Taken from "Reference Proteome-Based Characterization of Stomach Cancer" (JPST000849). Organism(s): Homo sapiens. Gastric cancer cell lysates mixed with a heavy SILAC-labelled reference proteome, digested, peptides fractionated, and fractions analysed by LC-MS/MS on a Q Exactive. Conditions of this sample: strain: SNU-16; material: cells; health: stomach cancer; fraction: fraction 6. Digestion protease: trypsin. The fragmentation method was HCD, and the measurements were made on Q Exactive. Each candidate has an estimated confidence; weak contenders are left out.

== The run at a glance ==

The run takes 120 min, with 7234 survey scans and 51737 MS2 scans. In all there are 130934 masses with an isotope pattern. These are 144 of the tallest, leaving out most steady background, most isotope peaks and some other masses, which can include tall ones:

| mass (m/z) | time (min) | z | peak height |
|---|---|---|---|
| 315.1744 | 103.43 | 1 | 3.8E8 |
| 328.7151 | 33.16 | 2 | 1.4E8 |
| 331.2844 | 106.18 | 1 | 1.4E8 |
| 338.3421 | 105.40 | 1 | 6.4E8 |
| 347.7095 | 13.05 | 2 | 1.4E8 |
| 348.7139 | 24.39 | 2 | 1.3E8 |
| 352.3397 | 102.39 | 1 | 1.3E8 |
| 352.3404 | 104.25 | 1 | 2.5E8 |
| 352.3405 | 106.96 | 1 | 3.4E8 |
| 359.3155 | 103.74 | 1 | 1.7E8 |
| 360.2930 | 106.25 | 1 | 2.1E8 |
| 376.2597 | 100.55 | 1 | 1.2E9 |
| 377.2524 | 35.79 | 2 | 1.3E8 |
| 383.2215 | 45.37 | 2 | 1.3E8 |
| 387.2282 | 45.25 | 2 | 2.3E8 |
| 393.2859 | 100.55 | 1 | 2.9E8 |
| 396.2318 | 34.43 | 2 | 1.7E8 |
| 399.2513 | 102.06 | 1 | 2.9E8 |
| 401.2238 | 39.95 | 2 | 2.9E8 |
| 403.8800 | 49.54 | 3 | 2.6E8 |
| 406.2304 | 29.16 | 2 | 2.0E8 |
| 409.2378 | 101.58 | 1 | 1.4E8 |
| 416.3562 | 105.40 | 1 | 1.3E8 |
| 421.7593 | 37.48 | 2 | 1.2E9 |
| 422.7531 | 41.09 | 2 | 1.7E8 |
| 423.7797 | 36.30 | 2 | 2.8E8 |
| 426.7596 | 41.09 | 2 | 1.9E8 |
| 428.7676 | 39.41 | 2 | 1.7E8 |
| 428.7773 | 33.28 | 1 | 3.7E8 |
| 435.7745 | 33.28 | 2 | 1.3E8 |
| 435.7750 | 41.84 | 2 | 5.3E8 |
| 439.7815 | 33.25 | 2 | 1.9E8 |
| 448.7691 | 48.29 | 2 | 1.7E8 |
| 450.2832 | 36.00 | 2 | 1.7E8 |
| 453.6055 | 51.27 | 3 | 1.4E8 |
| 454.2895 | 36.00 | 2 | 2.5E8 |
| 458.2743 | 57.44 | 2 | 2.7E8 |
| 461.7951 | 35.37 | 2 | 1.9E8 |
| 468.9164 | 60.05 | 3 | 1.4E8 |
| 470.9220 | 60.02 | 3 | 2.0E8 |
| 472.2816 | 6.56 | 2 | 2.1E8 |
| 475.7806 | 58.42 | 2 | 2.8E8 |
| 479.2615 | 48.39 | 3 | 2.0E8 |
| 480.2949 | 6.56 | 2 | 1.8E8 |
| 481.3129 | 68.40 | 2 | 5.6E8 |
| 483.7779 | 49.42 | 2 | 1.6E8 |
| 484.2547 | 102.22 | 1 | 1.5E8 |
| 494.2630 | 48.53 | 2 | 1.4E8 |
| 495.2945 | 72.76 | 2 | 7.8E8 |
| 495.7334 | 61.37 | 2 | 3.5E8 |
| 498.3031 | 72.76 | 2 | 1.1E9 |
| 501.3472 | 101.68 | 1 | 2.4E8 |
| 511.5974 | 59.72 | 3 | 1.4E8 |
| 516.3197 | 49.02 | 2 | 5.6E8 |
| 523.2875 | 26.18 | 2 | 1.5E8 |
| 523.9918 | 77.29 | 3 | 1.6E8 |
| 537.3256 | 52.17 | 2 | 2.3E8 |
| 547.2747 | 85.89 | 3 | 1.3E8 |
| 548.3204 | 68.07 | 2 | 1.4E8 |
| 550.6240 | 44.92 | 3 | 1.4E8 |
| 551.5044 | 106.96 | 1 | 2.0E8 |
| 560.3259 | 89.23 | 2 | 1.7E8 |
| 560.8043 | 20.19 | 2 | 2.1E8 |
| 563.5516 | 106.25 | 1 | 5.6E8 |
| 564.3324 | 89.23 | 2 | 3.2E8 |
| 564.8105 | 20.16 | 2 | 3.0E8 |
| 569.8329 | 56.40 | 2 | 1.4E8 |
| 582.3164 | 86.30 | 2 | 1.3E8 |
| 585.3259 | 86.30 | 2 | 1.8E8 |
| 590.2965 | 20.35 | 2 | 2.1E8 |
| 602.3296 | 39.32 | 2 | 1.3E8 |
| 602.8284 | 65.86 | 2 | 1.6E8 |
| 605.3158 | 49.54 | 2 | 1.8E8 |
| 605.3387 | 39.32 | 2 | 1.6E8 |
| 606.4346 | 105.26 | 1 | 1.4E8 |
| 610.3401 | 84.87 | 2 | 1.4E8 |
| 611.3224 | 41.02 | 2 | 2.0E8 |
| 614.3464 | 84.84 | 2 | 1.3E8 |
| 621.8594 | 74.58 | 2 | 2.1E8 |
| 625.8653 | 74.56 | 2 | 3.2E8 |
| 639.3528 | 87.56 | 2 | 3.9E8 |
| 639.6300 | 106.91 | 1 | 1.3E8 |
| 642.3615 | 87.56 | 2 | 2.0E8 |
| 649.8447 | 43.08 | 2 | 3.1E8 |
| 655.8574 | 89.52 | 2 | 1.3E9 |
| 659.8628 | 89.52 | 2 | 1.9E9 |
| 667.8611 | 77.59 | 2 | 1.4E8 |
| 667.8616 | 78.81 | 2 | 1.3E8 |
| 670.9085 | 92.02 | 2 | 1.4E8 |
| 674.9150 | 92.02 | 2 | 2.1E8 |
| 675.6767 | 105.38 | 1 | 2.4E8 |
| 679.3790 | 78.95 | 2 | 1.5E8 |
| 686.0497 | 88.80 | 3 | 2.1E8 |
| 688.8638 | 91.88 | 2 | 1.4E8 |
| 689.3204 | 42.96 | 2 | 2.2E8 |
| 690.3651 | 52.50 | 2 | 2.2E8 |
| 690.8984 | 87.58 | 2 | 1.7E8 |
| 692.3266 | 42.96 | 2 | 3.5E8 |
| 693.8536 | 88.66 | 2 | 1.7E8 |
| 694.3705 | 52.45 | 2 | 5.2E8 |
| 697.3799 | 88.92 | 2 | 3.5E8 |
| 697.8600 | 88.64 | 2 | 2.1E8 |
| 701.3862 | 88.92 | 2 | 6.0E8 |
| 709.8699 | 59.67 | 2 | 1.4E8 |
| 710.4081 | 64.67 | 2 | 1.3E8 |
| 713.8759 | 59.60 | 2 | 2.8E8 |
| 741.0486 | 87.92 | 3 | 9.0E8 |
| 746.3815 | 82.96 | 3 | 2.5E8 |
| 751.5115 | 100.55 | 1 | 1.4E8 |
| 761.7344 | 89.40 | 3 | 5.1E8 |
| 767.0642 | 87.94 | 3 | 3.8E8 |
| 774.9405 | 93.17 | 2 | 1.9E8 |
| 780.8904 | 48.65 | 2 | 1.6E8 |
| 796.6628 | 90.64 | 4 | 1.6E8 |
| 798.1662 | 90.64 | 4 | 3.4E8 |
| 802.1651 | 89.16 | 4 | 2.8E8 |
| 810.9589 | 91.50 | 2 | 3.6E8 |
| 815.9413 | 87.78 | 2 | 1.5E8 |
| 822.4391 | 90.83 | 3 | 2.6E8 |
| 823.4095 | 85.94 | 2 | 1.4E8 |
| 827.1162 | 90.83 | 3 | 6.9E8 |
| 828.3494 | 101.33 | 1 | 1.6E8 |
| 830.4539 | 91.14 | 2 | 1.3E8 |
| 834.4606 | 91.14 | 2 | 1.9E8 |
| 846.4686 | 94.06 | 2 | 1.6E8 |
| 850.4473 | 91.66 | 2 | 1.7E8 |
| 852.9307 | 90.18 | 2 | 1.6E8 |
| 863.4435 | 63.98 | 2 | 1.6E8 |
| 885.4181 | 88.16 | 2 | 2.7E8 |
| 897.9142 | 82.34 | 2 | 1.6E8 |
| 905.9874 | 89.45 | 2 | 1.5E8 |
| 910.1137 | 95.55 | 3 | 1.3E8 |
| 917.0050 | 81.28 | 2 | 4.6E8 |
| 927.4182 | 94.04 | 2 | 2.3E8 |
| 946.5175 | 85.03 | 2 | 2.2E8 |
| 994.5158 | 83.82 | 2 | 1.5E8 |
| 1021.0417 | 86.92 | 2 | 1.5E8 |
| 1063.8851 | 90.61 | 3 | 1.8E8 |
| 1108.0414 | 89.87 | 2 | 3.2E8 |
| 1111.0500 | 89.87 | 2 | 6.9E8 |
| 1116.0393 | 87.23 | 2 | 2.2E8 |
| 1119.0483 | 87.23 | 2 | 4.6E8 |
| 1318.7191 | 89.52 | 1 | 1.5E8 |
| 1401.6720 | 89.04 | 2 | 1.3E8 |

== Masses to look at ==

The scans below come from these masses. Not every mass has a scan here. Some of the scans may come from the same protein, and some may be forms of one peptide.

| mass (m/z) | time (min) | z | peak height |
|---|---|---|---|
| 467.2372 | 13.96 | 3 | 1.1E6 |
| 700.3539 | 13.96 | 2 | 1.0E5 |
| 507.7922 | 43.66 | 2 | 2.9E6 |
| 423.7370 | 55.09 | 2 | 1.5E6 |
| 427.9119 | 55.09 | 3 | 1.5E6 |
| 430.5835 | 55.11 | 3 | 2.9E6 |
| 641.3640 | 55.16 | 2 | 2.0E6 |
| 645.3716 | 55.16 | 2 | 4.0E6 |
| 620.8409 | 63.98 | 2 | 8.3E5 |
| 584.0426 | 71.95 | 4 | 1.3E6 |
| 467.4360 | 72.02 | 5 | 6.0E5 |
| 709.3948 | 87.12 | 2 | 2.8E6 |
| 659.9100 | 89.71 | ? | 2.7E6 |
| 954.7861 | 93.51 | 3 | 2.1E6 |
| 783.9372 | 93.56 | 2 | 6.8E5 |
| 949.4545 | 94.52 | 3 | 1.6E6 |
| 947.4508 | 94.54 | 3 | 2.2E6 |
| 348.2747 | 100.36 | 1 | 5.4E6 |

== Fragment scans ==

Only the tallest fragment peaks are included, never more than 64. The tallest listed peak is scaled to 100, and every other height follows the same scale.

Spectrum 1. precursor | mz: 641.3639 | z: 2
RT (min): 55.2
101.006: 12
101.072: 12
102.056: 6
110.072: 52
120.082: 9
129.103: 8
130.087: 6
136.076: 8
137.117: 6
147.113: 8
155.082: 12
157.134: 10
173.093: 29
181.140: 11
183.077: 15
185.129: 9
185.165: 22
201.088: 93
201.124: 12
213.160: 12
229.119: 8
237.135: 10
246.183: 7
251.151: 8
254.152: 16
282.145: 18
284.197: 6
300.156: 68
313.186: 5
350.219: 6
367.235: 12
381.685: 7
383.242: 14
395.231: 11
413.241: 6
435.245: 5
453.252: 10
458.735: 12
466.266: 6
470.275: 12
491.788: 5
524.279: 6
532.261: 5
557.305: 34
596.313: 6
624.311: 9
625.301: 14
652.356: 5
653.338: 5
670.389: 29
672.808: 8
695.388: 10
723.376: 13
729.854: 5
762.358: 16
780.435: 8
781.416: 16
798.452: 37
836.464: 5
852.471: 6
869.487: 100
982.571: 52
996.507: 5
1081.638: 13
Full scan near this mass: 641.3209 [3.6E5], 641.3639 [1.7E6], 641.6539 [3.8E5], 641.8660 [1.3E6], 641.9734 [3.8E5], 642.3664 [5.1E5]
Fragment matches: {"101.072": "immonium Q", "102.056": "a1", "110.072": "immonium H", "129.103": "y1-H2O", "130.087": "y1-NH3", "147.113": "y1", "157.134": "IA-CO internal", "173.093": "a2", "183.077": "b2-H2O", "185.129": "IA internal", "185.165": "VI-CO internal", "201.088": "b2", "201.124": "IS internal", "213.160": "VI internal", "237.135": "HV internal", "246.183": "y2", "282.145": "b3-H2O", "284.197": "AVI internal", "300.156": "b3", "313.186": "IAQ internal", "383.242": "y3", "395.231": "b4-H2O", "413.241": "b4", "435.245": "y8++", "453.252": "y4-NH3", "466.266": "b5-H2O", "470.275": "y4", "491.788": "y9++", "557.305": "y5", "670.389": "y6", "780.435": "y7-H2O", "781.416": "y7-NH3", "798.452": "y7", "869.487": "y8", "982.571": "y9", "1081.638": "y10"}
Peptide call: EAVIAQISSHVK
Match confidence: 99%

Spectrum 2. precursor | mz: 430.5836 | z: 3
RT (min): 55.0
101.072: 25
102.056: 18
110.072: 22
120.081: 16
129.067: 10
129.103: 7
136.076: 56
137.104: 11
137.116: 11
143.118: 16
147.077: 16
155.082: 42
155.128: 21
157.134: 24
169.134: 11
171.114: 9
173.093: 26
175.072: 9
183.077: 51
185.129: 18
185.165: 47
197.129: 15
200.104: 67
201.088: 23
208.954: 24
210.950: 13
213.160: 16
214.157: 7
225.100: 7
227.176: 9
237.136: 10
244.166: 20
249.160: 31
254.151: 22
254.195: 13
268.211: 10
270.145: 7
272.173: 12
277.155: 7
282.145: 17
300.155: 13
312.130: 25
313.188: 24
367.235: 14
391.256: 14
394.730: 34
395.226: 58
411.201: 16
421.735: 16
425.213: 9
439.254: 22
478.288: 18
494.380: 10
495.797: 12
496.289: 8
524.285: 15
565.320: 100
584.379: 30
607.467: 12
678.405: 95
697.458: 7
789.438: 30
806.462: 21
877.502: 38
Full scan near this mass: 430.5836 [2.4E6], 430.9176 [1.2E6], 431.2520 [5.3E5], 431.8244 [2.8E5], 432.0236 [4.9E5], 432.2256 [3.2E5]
Compared with scan 1, this peptide measures about 8.02 Da heavier. The peaks in common include that scan's b2 and b3. Moved by the same mass: scan 1's y1 to 155.128, y2 to 254.195, y3 to 391.256, y4 to 478.288, y5 to 565.320.
Fragment matches: {"101.072": "immonium Q", "102.056": "a1", "110.072": "immonium H", "137.116": "y1-H2O", "143.118": "AV-CO internal", "147.077": "SS-CO internal", "155.128": "y1", "157.134": "IA-CO internal", "171.114": "AV internal", "173.093": "a2", "175.072": "SS internal", "183.077": "b2-H2O", "185.129": "IA internal", "185.165": "VI-CO internal", "200.104": "AQ internal", "201.088": "b2", "213.160": "VI internal", "225.100": "SH internal", "237.136": "HV internal", "254.195": "y2", "282.145": "b3-H2O", "300.155": "b3", "312.130": "SSH internal", "313.188": "IAQ internal", "391.256": "y3", "394.730": "y7-H2O++", "395.226": "b4-H2O", "411.201": "SSHV internal", "425.213": "ISSH internal", "439.254": "y8++", "478.288": "y4", "495.797": "y9++", "565.320": "y5", "678.405": "y6", "789.438": "y7-NH3", "806.462": "y7", "877.502": "y8"}
Peptide call: EAVIAQISSHVK(+8)
Match confidence: 99%

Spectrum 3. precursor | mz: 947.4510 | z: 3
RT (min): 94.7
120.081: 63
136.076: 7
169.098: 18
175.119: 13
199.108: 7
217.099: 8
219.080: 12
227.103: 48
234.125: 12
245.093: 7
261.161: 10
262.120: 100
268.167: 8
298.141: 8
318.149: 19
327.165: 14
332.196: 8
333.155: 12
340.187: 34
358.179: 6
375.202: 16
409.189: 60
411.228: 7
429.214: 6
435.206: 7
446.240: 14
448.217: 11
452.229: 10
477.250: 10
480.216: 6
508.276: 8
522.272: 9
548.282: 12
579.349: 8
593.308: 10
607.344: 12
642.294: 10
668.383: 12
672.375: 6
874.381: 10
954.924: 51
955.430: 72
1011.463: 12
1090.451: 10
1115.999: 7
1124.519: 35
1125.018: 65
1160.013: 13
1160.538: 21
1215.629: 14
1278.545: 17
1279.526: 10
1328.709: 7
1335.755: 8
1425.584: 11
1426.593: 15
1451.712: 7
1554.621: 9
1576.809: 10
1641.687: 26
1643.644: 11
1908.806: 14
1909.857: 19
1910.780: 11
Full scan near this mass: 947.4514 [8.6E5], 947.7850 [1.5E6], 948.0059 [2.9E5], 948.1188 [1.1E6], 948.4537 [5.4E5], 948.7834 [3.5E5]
Fragment matches: {"120.081": "immonium F", "169.098": "AP internal", "175.119": "y1", "199.108": "PE-CO internal", "227.103": "PE internal", "234.125": "a2", "245.093": "b2-NH3", "261.161": "FL internal", "262.120": "b2", "268.167": "PAV internal", "298.141": "APE internal", "332.196": "FLA internal", "340.187": "PEL internal", "375.202": "NFL internal", "409.189": "b3", "446.240": "NFLA internal", "448.217": "y4", "508.276": "PELPA internal", "522.272": "b4", "593.308": "b5", "607.344": "PELPAV internal", "642.294": "y6", "874.381": "y8", "954.924": "y18++", "955.430": "y18++ iso1", "1011.463": "y19++", "1090.451": "y10", "1115.999": "y21-NH3++", "1124.519": "y21++", "1125.018": "y21++ iso1", "1160.013": "y22++", "1278.545": "y12", "1425.584": "y13", "1426.593": "y13 iso1", "1554.621": "y14", "1641.687": "y15", "1908.806": "y18"}
Peptide call: FNFLAPELPAVSEFSTSETMGHSADR
Match confidence: 99%

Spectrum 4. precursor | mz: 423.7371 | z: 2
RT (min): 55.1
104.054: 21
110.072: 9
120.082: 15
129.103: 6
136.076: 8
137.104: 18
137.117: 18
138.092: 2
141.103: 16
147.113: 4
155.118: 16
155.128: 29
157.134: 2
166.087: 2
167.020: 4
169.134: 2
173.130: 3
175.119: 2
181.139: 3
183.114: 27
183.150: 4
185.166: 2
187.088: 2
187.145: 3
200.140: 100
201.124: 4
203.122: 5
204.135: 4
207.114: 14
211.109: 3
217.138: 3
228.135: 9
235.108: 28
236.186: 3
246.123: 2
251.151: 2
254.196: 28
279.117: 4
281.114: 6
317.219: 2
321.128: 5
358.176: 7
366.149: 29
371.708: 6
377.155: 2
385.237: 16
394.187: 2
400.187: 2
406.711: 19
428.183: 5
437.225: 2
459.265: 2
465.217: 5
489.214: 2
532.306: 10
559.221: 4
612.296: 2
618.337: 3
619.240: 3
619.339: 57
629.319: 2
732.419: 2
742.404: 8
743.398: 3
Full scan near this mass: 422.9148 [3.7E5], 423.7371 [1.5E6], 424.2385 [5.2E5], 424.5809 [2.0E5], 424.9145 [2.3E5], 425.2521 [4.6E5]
Fragment matches: {"104.054": "immonium M", "120.082": "immonium F", "137.117": "y1-H2O", "155.128": "y1", "173.130": "IS-CO internal", "183.114": "IS-H2O internal", "200.140": "a2", "201.124": "IS internal", "207.114": "SF-CO internal", "211.109": "b2-NH3", "228.135": "b2", "235.108": "SF internal", "236.186": "y2-H2O", "254.196": "y2", "279.117": "FM internal", "366.149": "SFM internal", "385.237": "y3", "465.217": "SFMV internal", "532.306": "y4", "619.339": "y5", "732.419": "y6"}
Peptide call: NISFMVK(+8)
Match confidence: 99%

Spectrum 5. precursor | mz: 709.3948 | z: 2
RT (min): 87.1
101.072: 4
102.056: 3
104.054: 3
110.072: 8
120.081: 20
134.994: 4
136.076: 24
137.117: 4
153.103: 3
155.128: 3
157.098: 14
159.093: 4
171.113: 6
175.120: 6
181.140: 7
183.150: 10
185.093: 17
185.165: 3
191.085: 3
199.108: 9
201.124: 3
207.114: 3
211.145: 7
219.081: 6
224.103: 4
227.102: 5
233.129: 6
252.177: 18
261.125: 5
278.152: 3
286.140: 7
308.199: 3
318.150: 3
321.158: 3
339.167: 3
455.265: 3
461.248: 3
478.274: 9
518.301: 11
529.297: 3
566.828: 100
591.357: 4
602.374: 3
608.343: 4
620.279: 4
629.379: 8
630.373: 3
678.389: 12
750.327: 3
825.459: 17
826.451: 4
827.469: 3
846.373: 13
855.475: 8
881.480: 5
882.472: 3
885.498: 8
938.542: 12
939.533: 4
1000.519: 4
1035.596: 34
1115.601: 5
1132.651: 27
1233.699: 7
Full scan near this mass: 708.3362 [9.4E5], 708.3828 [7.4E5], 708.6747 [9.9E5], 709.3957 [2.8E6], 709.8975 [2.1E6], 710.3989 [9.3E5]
Fragment matches: {"102.056": "immonium E", "120.081": "immonium F", "157.098": "a2", "171.113": "PT-CO internal", "181.140": "y1", "183.150": "PL-CO internal", "185.093": "b2", "199.108": "PT internal", "201.124": "SL internal", "211.145": "PL internal", "227.102": "PE internal", "252.177": "y2", "286.140": "b3", "308.199": "PPL internal", "455.265": "PPLF internal", "461.248": "y4-NH3", "478.274": "y4", "518.301": "y9++", "566.828": "y10++", "591.357": "y5", "608.343": "y11-H2O++", "678.389": "y6", "825.459": "y7", "938.542": "y8", "1035.596": "y9", "1132.651": "y10", "1233.699": "y11"}
Peptide call: SPTPPLFSLPEAR(+6)
Match confidence: 99%

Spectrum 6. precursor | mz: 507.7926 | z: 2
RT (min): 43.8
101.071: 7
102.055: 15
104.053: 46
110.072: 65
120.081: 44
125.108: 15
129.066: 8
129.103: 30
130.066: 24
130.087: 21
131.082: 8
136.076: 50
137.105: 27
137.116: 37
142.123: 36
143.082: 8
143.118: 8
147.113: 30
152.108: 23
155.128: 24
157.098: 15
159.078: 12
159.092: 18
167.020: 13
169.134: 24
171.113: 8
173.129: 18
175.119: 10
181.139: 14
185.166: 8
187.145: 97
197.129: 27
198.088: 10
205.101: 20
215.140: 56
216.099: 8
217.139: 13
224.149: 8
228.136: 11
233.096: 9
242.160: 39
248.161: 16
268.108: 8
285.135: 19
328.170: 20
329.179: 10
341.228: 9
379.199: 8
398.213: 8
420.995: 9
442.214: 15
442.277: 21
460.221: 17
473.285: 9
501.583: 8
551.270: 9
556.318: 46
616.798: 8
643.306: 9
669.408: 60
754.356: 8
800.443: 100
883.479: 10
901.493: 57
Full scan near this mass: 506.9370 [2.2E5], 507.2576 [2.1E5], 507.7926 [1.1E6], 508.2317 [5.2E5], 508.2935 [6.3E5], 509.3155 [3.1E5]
Fragment matches: {"104.053": "immonium M", "137.116": "y1-H2O", "155.128": "y1", "187.145": "a2", "197.129": "b2-H2O", "198.088": "NT-H2O internal", "205.101": "TM-CO internal", "215.140": "b2", "216.099": "NT internal", "224.149": "y2-H2O", "228.136": "LN internal", "233.096": "TM internal", "242.160": "y2", "328.170": "b3-H2O", "341.228": "y3", "442.277": "y4", "460.221": "TMLN internal", "556.318": "y5", "669.408": "y6", "800.443": "y7", "883.479": "y8-H2O", "901.493": "y8"}
Peptide call: LTMLNTVSK(+8)
Match confidence: 99%

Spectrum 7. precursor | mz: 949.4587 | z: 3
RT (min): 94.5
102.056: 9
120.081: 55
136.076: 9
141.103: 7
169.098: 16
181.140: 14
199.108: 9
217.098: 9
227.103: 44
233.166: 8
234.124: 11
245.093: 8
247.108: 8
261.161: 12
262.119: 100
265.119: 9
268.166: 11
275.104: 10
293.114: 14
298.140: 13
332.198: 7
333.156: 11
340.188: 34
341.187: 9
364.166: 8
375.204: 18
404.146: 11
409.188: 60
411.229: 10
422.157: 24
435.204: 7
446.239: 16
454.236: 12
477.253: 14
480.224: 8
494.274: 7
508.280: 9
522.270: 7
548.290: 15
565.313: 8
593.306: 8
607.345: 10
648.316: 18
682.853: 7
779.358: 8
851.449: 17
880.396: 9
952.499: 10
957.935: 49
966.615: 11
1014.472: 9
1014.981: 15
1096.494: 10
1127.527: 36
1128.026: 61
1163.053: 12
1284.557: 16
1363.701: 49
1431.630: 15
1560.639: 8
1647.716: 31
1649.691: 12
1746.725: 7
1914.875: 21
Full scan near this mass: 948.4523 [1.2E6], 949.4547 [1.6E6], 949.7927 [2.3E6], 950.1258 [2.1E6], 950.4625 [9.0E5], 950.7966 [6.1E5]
Compared with scan 3, the neutral mass is about 6.02 Da heavier. Shared peaks include scan 3's b2, b3, b4 and b5. Shifted by that mass: that scan's y1 to 181.140, y4 to 454.236, y6 to 648.316, y8 to 880.396, y10 to 1096.494.
Fragment matches: {"102.056": "immonium E", "120.081": "immonium F", "141.103": "AP-CO internal", "169.098": "AP internal", "181.140": "y1", "199.108": "PE-CO internal", "227.103": "PE internal", "233.166": "FL-CO internal", "234.124": "a2", "245.093": "b2-NH3", "261.161": "FL internal", "262.119": "b2", "268.166": "PAV internal", "298.140": "APE internal", "332.198": "FLA internal", "340.188": "PEL internal", "375.204": "NFL internal", "409.188": "b3", "446.239": "NFLA internal", "454.236": "y4", "494.274": "a4", "508.280": "PELPA internal", "522.270": "b4", "565.313": "a5", "593.306": "b5", "607.345": "PELPAV internal", "648.316": "y6", "779.358": "y7", "880.396": "y8", "957.935": "y18++", "1014.472": "y19++", "1014.981": "y19++ iso1", "1096.494": "y10", "1127.527": "y21++", "1128.026": "y21++ iso1", "1163.053": "y22++", "1284.557": "y12", "1431.630": "y13", "1647.716": "y15", "1914.875": "y18"}
Peptide call: FNFLAPELPAVSEFSTSETMGHSADR(+6)
Match confidence: 99%

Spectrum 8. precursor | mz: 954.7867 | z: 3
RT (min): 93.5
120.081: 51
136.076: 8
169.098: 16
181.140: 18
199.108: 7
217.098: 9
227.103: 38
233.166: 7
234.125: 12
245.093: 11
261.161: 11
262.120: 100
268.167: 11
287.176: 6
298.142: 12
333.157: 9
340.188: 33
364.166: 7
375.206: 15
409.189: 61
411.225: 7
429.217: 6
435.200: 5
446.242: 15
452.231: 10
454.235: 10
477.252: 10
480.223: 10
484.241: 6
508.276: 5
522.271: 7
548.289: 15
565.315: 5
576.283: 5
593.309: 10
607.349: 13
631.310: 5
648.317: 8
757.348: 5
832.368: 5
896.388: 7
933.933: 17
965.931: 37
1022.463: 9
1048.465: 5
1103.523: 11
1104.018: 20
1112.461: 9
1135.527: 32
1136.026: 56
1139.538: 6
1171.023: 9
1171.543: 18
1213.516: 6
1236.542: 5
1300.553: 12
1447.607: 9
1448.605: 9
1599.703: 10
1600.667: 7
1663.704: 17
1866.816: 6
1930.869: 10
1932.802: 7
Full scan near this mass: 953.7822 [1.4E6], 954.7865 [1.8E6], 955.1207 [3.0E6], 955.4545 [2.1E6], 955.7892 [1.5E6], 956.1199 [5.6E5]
Compared with scan 7, this peptide measures about 15.98 Da heavier. Recurring here: that scan's b2, b3, b4, b5, y1, y4 and y6. Moved by the same mass: that scan's y8 to 896.388, y10 to 1112.461, y12 to 1300.553, y13 to 1447.607, y15 to 1663.704.
Fragment matches: {"120.081": "immonium F", "169.098": "AP internal", "181.140": "y1", "199.108": "PE-CO internal", "227.103": "PE internal", "233.166": "FL-CO internal", "234.125": "a2", "245.093": "b2-NH3", "261.161": "FL internal", "262.120": "b2", "268.167": "PAV internal", "298.142": "APE internal", "340.188": "PEL internal", "409.189": "b3", "411.225": "LAPE internal", "446.242": "NFLA internal", "454.235": "y4", "484.241": "PAVSE internal", "508.276": "PELPA internal", "522.271": "b4", "565.315": "a5", "576.283": "b5-NH3", "593.309": "b5", "607.349": "PELPAV internal", "631.310": "PAVSEF internal", "648.317": "y6", "832.368": "y15++", "896.388": "y8", "933.933": "y18-CH4SO++", "965.931": "y18++", "1022.463": "y19++", "1103.523": "y21-CH4SO++", "1104.018": "y21-CH4SO++ iso1", "1112.461": "y10", "1135.527": "y21++", "1136.026": "y21++ iso1", "1171.023": "y22++", "1213.516": "y11", "1300.553": "y12", "1447.607": "y13", "1448.605": "y13 iso1", "1599.703": "y15-CH4SO", "1663.704": "y15", "1930.869": "y18"}
Peptide call: FNFLAPELPAVSEFSTSETM(ox)GHSADR(+6)
Match confidence: 99%

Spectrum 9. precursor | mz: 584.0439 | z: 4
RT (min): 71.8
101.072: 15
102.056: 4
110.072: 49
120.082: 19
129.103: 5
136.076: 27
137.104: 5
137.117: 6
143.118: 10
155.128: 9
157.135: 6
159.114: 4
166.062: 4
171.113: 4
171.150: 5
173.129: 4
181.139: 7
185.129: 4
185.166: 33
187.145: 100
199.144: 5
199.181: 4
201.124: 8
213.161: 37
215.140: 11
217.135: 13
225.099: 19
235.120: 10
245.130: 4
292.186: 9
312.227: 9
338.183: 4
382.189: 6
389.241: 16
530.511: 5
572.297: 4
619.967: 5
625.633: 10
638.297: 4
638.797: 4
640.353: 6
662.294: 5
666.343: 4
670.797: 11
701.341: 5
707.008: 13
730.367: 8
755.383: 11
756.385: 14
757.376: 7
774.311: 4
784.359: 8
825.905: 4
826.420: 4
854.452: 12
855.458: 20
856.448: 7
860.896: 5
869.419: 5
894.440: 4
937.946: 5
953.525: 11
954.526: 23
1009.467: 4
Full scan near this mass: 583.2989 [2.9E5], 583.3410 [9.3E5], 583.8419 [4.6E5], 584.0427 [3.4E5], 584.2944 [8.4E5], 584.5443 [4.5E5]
Fragment matches: {"102.056": "immonium E", "110.072": "immonium H", "120.082": "immonium F", "136.076": "immonium Y", "137.117": "y1-H2O", "155.128": "y1", "185.166": "VI-CO internal", "187.145": "a2", "213.161": "VI internal", "215.140": "b2", "217.135": "PF-CO internal", "225.099": "HS internal", "235.120": "PH internal", "245.130": "PF internal", "292.186": "y2", "382.189": "PFH internal", "389.241": "y3", "530.511": "y17++++", "625.633": "y15+++", "638.297": "y10++", "638.797": "y10++ iso1", "666.343": "y5", "707.008": "y17+++", "825.905": "y13++", "860.896": "y14-NH3++", "869.419": "y14++", "894.440": "y7", "937.946": "y15++", "1009.467": "y8"}
Peptide call: TLPFHSVIYHEDDINYPHK(+8)
Match confidence: 99%

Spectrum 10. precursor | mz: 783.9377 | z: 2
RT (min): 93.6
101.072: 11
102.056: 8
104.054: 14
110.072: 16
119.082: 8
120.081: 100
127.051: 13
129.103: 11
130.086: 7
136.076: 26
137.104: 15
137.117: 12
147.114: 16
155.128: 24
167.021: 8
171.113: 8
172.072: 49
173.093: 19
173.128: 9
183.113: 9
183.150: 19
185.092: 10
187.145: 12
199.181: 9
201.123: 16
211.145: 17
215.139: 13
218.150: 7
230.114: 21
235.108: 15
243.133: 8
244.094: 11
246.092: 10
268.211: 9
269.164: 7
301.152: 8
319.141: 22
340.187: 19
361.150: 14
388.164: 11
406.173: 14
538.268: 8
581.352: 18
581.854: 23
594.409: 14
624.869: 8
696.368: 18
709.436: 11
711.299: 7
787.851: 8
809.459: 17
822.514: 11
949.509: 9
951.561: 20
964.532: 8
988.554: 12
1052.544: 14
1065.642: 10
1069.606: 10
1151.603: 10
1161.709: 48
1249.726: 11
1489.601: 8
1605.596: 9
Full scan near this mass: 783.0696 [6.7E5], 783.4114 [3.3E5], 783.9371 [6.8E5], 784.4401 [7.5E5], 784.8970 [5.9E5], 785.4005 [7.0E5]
Fragment matches: {"102.056": "immonium E", "120.081": "immonium F", "137.117": "y1-H2O", "155.128": "y1", "172.072": "b2", "268.211": "y2", "319.141": "b3", "340.187": "PLE internal", "388.164": "b4-H2O", "406.173": "b4", "581.352": "y10++", "581.854": "y10++ iso1", "594.409": "y5", "624.869": "y11++", "709.436": "y6", "822.514": "y7", "951.561": "y8", "1161.709": "y10"}
Peptide call: GNFSPLELDNVLLK(+8)
Match confidence: 99%

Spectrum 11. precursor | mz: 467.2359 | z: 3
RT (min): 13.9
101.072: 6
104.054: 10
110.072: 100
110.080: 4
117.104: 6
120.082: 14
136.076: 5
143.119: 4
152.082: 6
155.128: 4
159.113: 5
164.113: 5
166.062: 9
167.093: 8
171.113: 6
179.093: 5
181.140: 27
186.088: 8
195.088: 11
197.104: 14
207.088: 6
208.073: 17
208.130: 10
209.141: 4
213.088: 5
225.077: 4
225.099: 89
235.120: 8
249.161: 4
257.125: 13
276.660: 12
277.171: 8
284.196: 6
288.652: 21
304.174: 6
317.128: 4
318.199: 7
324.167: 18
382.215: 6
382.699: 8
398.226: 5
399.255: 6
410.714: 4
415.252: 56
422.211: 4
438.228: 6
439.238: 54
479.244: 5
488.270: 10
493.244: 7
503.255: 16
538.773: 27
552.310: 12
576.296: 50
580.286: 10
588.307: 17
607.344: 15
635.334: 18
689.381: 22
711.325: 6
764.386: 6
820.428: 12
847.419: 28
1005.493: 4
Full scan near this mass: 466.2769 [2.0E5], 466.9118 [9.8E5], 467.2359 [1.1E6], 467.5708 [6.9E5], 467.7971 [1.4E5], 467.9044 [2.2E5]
Fragment matches: {"101.072": "immonium Q", "104.054": "immonium M", "110.072": "immonium H", "143.119": "VA-CO internal", "164.113": "y1-NH3", "167.093": "HG-CO internal", "171.113": "VA internal", "181.140": "y1", "186.088": "GQ internal", "195.088": "HG internal", "197.104": "a2", "207.088": "b2-H2O", "225.099": "b2", "257.125": "AGQ internal", "288.652": "y6++", "317.128": "GQM internal", "324.167": "b3", "382.215": "y4", "410.714": "y8++", "422.211": "y5-NH3", "438.228": "y13+++", "439.238": "y5", "503.255": "y10++", "538.773": "y11++", "576.296": "y6", "580.286": "b6", "588.307": "y12++", "689.381": "y7", "711.325": "b7", "820.428": "y8", "1005.493": "y10"}
Peptide call: SHVAGQMLHGGGSR(+6)
Match confidence: 99%

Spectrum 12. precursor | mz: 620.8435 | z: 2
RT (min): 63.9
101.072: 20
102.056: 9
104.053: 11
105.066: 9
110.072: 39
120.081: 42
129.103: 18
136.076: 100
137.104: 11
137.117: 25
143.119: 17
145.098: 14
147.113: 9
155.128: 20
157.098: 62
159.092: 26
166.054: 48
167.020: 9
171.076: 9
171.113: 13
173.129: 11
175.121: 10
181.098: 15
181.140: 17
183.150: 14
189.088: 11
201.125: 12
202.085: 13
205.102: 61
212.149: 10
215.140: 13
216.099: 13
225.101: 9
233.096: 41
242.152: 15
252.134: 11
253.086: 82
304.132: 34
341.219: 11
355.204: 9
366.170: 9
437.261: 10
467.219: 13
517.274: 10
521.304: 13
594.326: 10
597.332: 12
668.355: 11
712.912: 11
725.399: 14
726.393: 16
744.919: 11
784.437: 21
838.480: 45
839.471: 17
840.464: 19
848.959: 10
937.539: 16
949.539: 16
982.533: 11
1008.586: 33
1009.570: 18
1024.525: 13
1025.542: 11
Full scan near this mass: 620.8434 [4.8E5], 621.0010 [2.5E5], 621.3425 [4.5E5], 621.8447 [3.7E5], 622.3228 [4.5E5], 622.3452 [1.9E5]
Fragment matches: {"101.072": "immonium Q", "102.056": "immonium E", "104.053": "immonium M", "137.117": "y1-H2O", "155.128": "y1", "205.102": "a2", "233.096": "b2", "304.132": "b3", "341.219": "VLQ internal", "355.204": "y3", "467.219": "y4-NH3", "597.332": "y5", "725.399": "y6", "838.480": "y7", "937.539": "y8", "1008.586": "y9"}
Peptide call: TMAVLQIEAEK(+8)
Match confidence: 99%

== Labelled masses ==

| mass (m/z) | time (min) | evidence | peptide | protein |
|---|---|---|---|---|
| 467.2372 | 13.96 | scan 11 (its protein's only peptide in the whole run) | SHVAGQMLHGGGSR(+6) | CRAT (rests on one peptide) |
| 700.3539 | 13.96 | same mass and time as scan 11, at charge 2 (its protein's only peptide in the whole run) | SHVAGQMLHGGGSR(+6) | CRAT (rests on one peptide) |
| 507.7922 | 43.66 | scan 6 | LTMLNTVSK(+8) | SH3GL1 |
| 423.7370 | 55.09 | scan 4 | NISFMVK(+8) | ADAM10 |
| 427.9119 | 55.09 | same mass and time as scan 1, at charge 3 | EAVIAQISSHVK | ADAM10 |
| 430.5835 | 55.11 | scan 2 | EAVIAQISSHVK(+8) | ADAM10 |
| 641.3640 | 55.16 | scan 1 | EAVIAQISSHVK | ADAM10 |
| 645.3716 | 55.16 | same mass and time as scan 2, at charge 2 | EAVIAQISSHVK(+8) | ADAM10 |
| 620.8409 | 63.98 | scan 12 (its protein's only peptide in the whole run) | TMAVLQIEAEK(+8) | NDUFB5 (rests on one peptide) |
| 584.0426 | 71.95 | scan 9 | TLPFHSVIYHEDDINYPHK(+8) | ADAM10 |
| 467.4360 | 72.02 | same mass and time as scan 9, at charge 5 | TLPFHSVIYHEDDINYPHK(+8) | ADAM10 |
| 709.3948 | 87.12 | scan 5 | SPTPPLFSLPEAR(+6) | THOC1 |
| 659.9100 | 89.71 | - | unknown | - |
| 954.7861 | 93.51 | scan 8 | FNFLAPELPAVSEFSTSETM(ox)GHSADR(+6) | HADHB |
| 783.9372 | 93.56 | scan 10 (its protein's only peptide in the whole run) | GNFSPLELDNVLLK(+8) | ARHGAP29 (rests on one peptide) |
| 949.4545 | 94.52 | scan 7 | FNFLAPELPAVSEFSTSETMGHSADR(+6) | HADHB |
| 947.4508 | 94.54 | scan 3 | FNFLAPELPAVSEFSTSETMGHSADR | HADHB |
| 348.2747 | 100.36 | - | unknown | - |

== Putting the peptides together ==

- Scans 1, 2, 4 and 9: 3 peptides of Disintegrin and metalloproteinase domain-containing protein 10 (ADAM10, O14672). These scans cover residues 148-166, 240-251 and 267-273 of its 748 residues.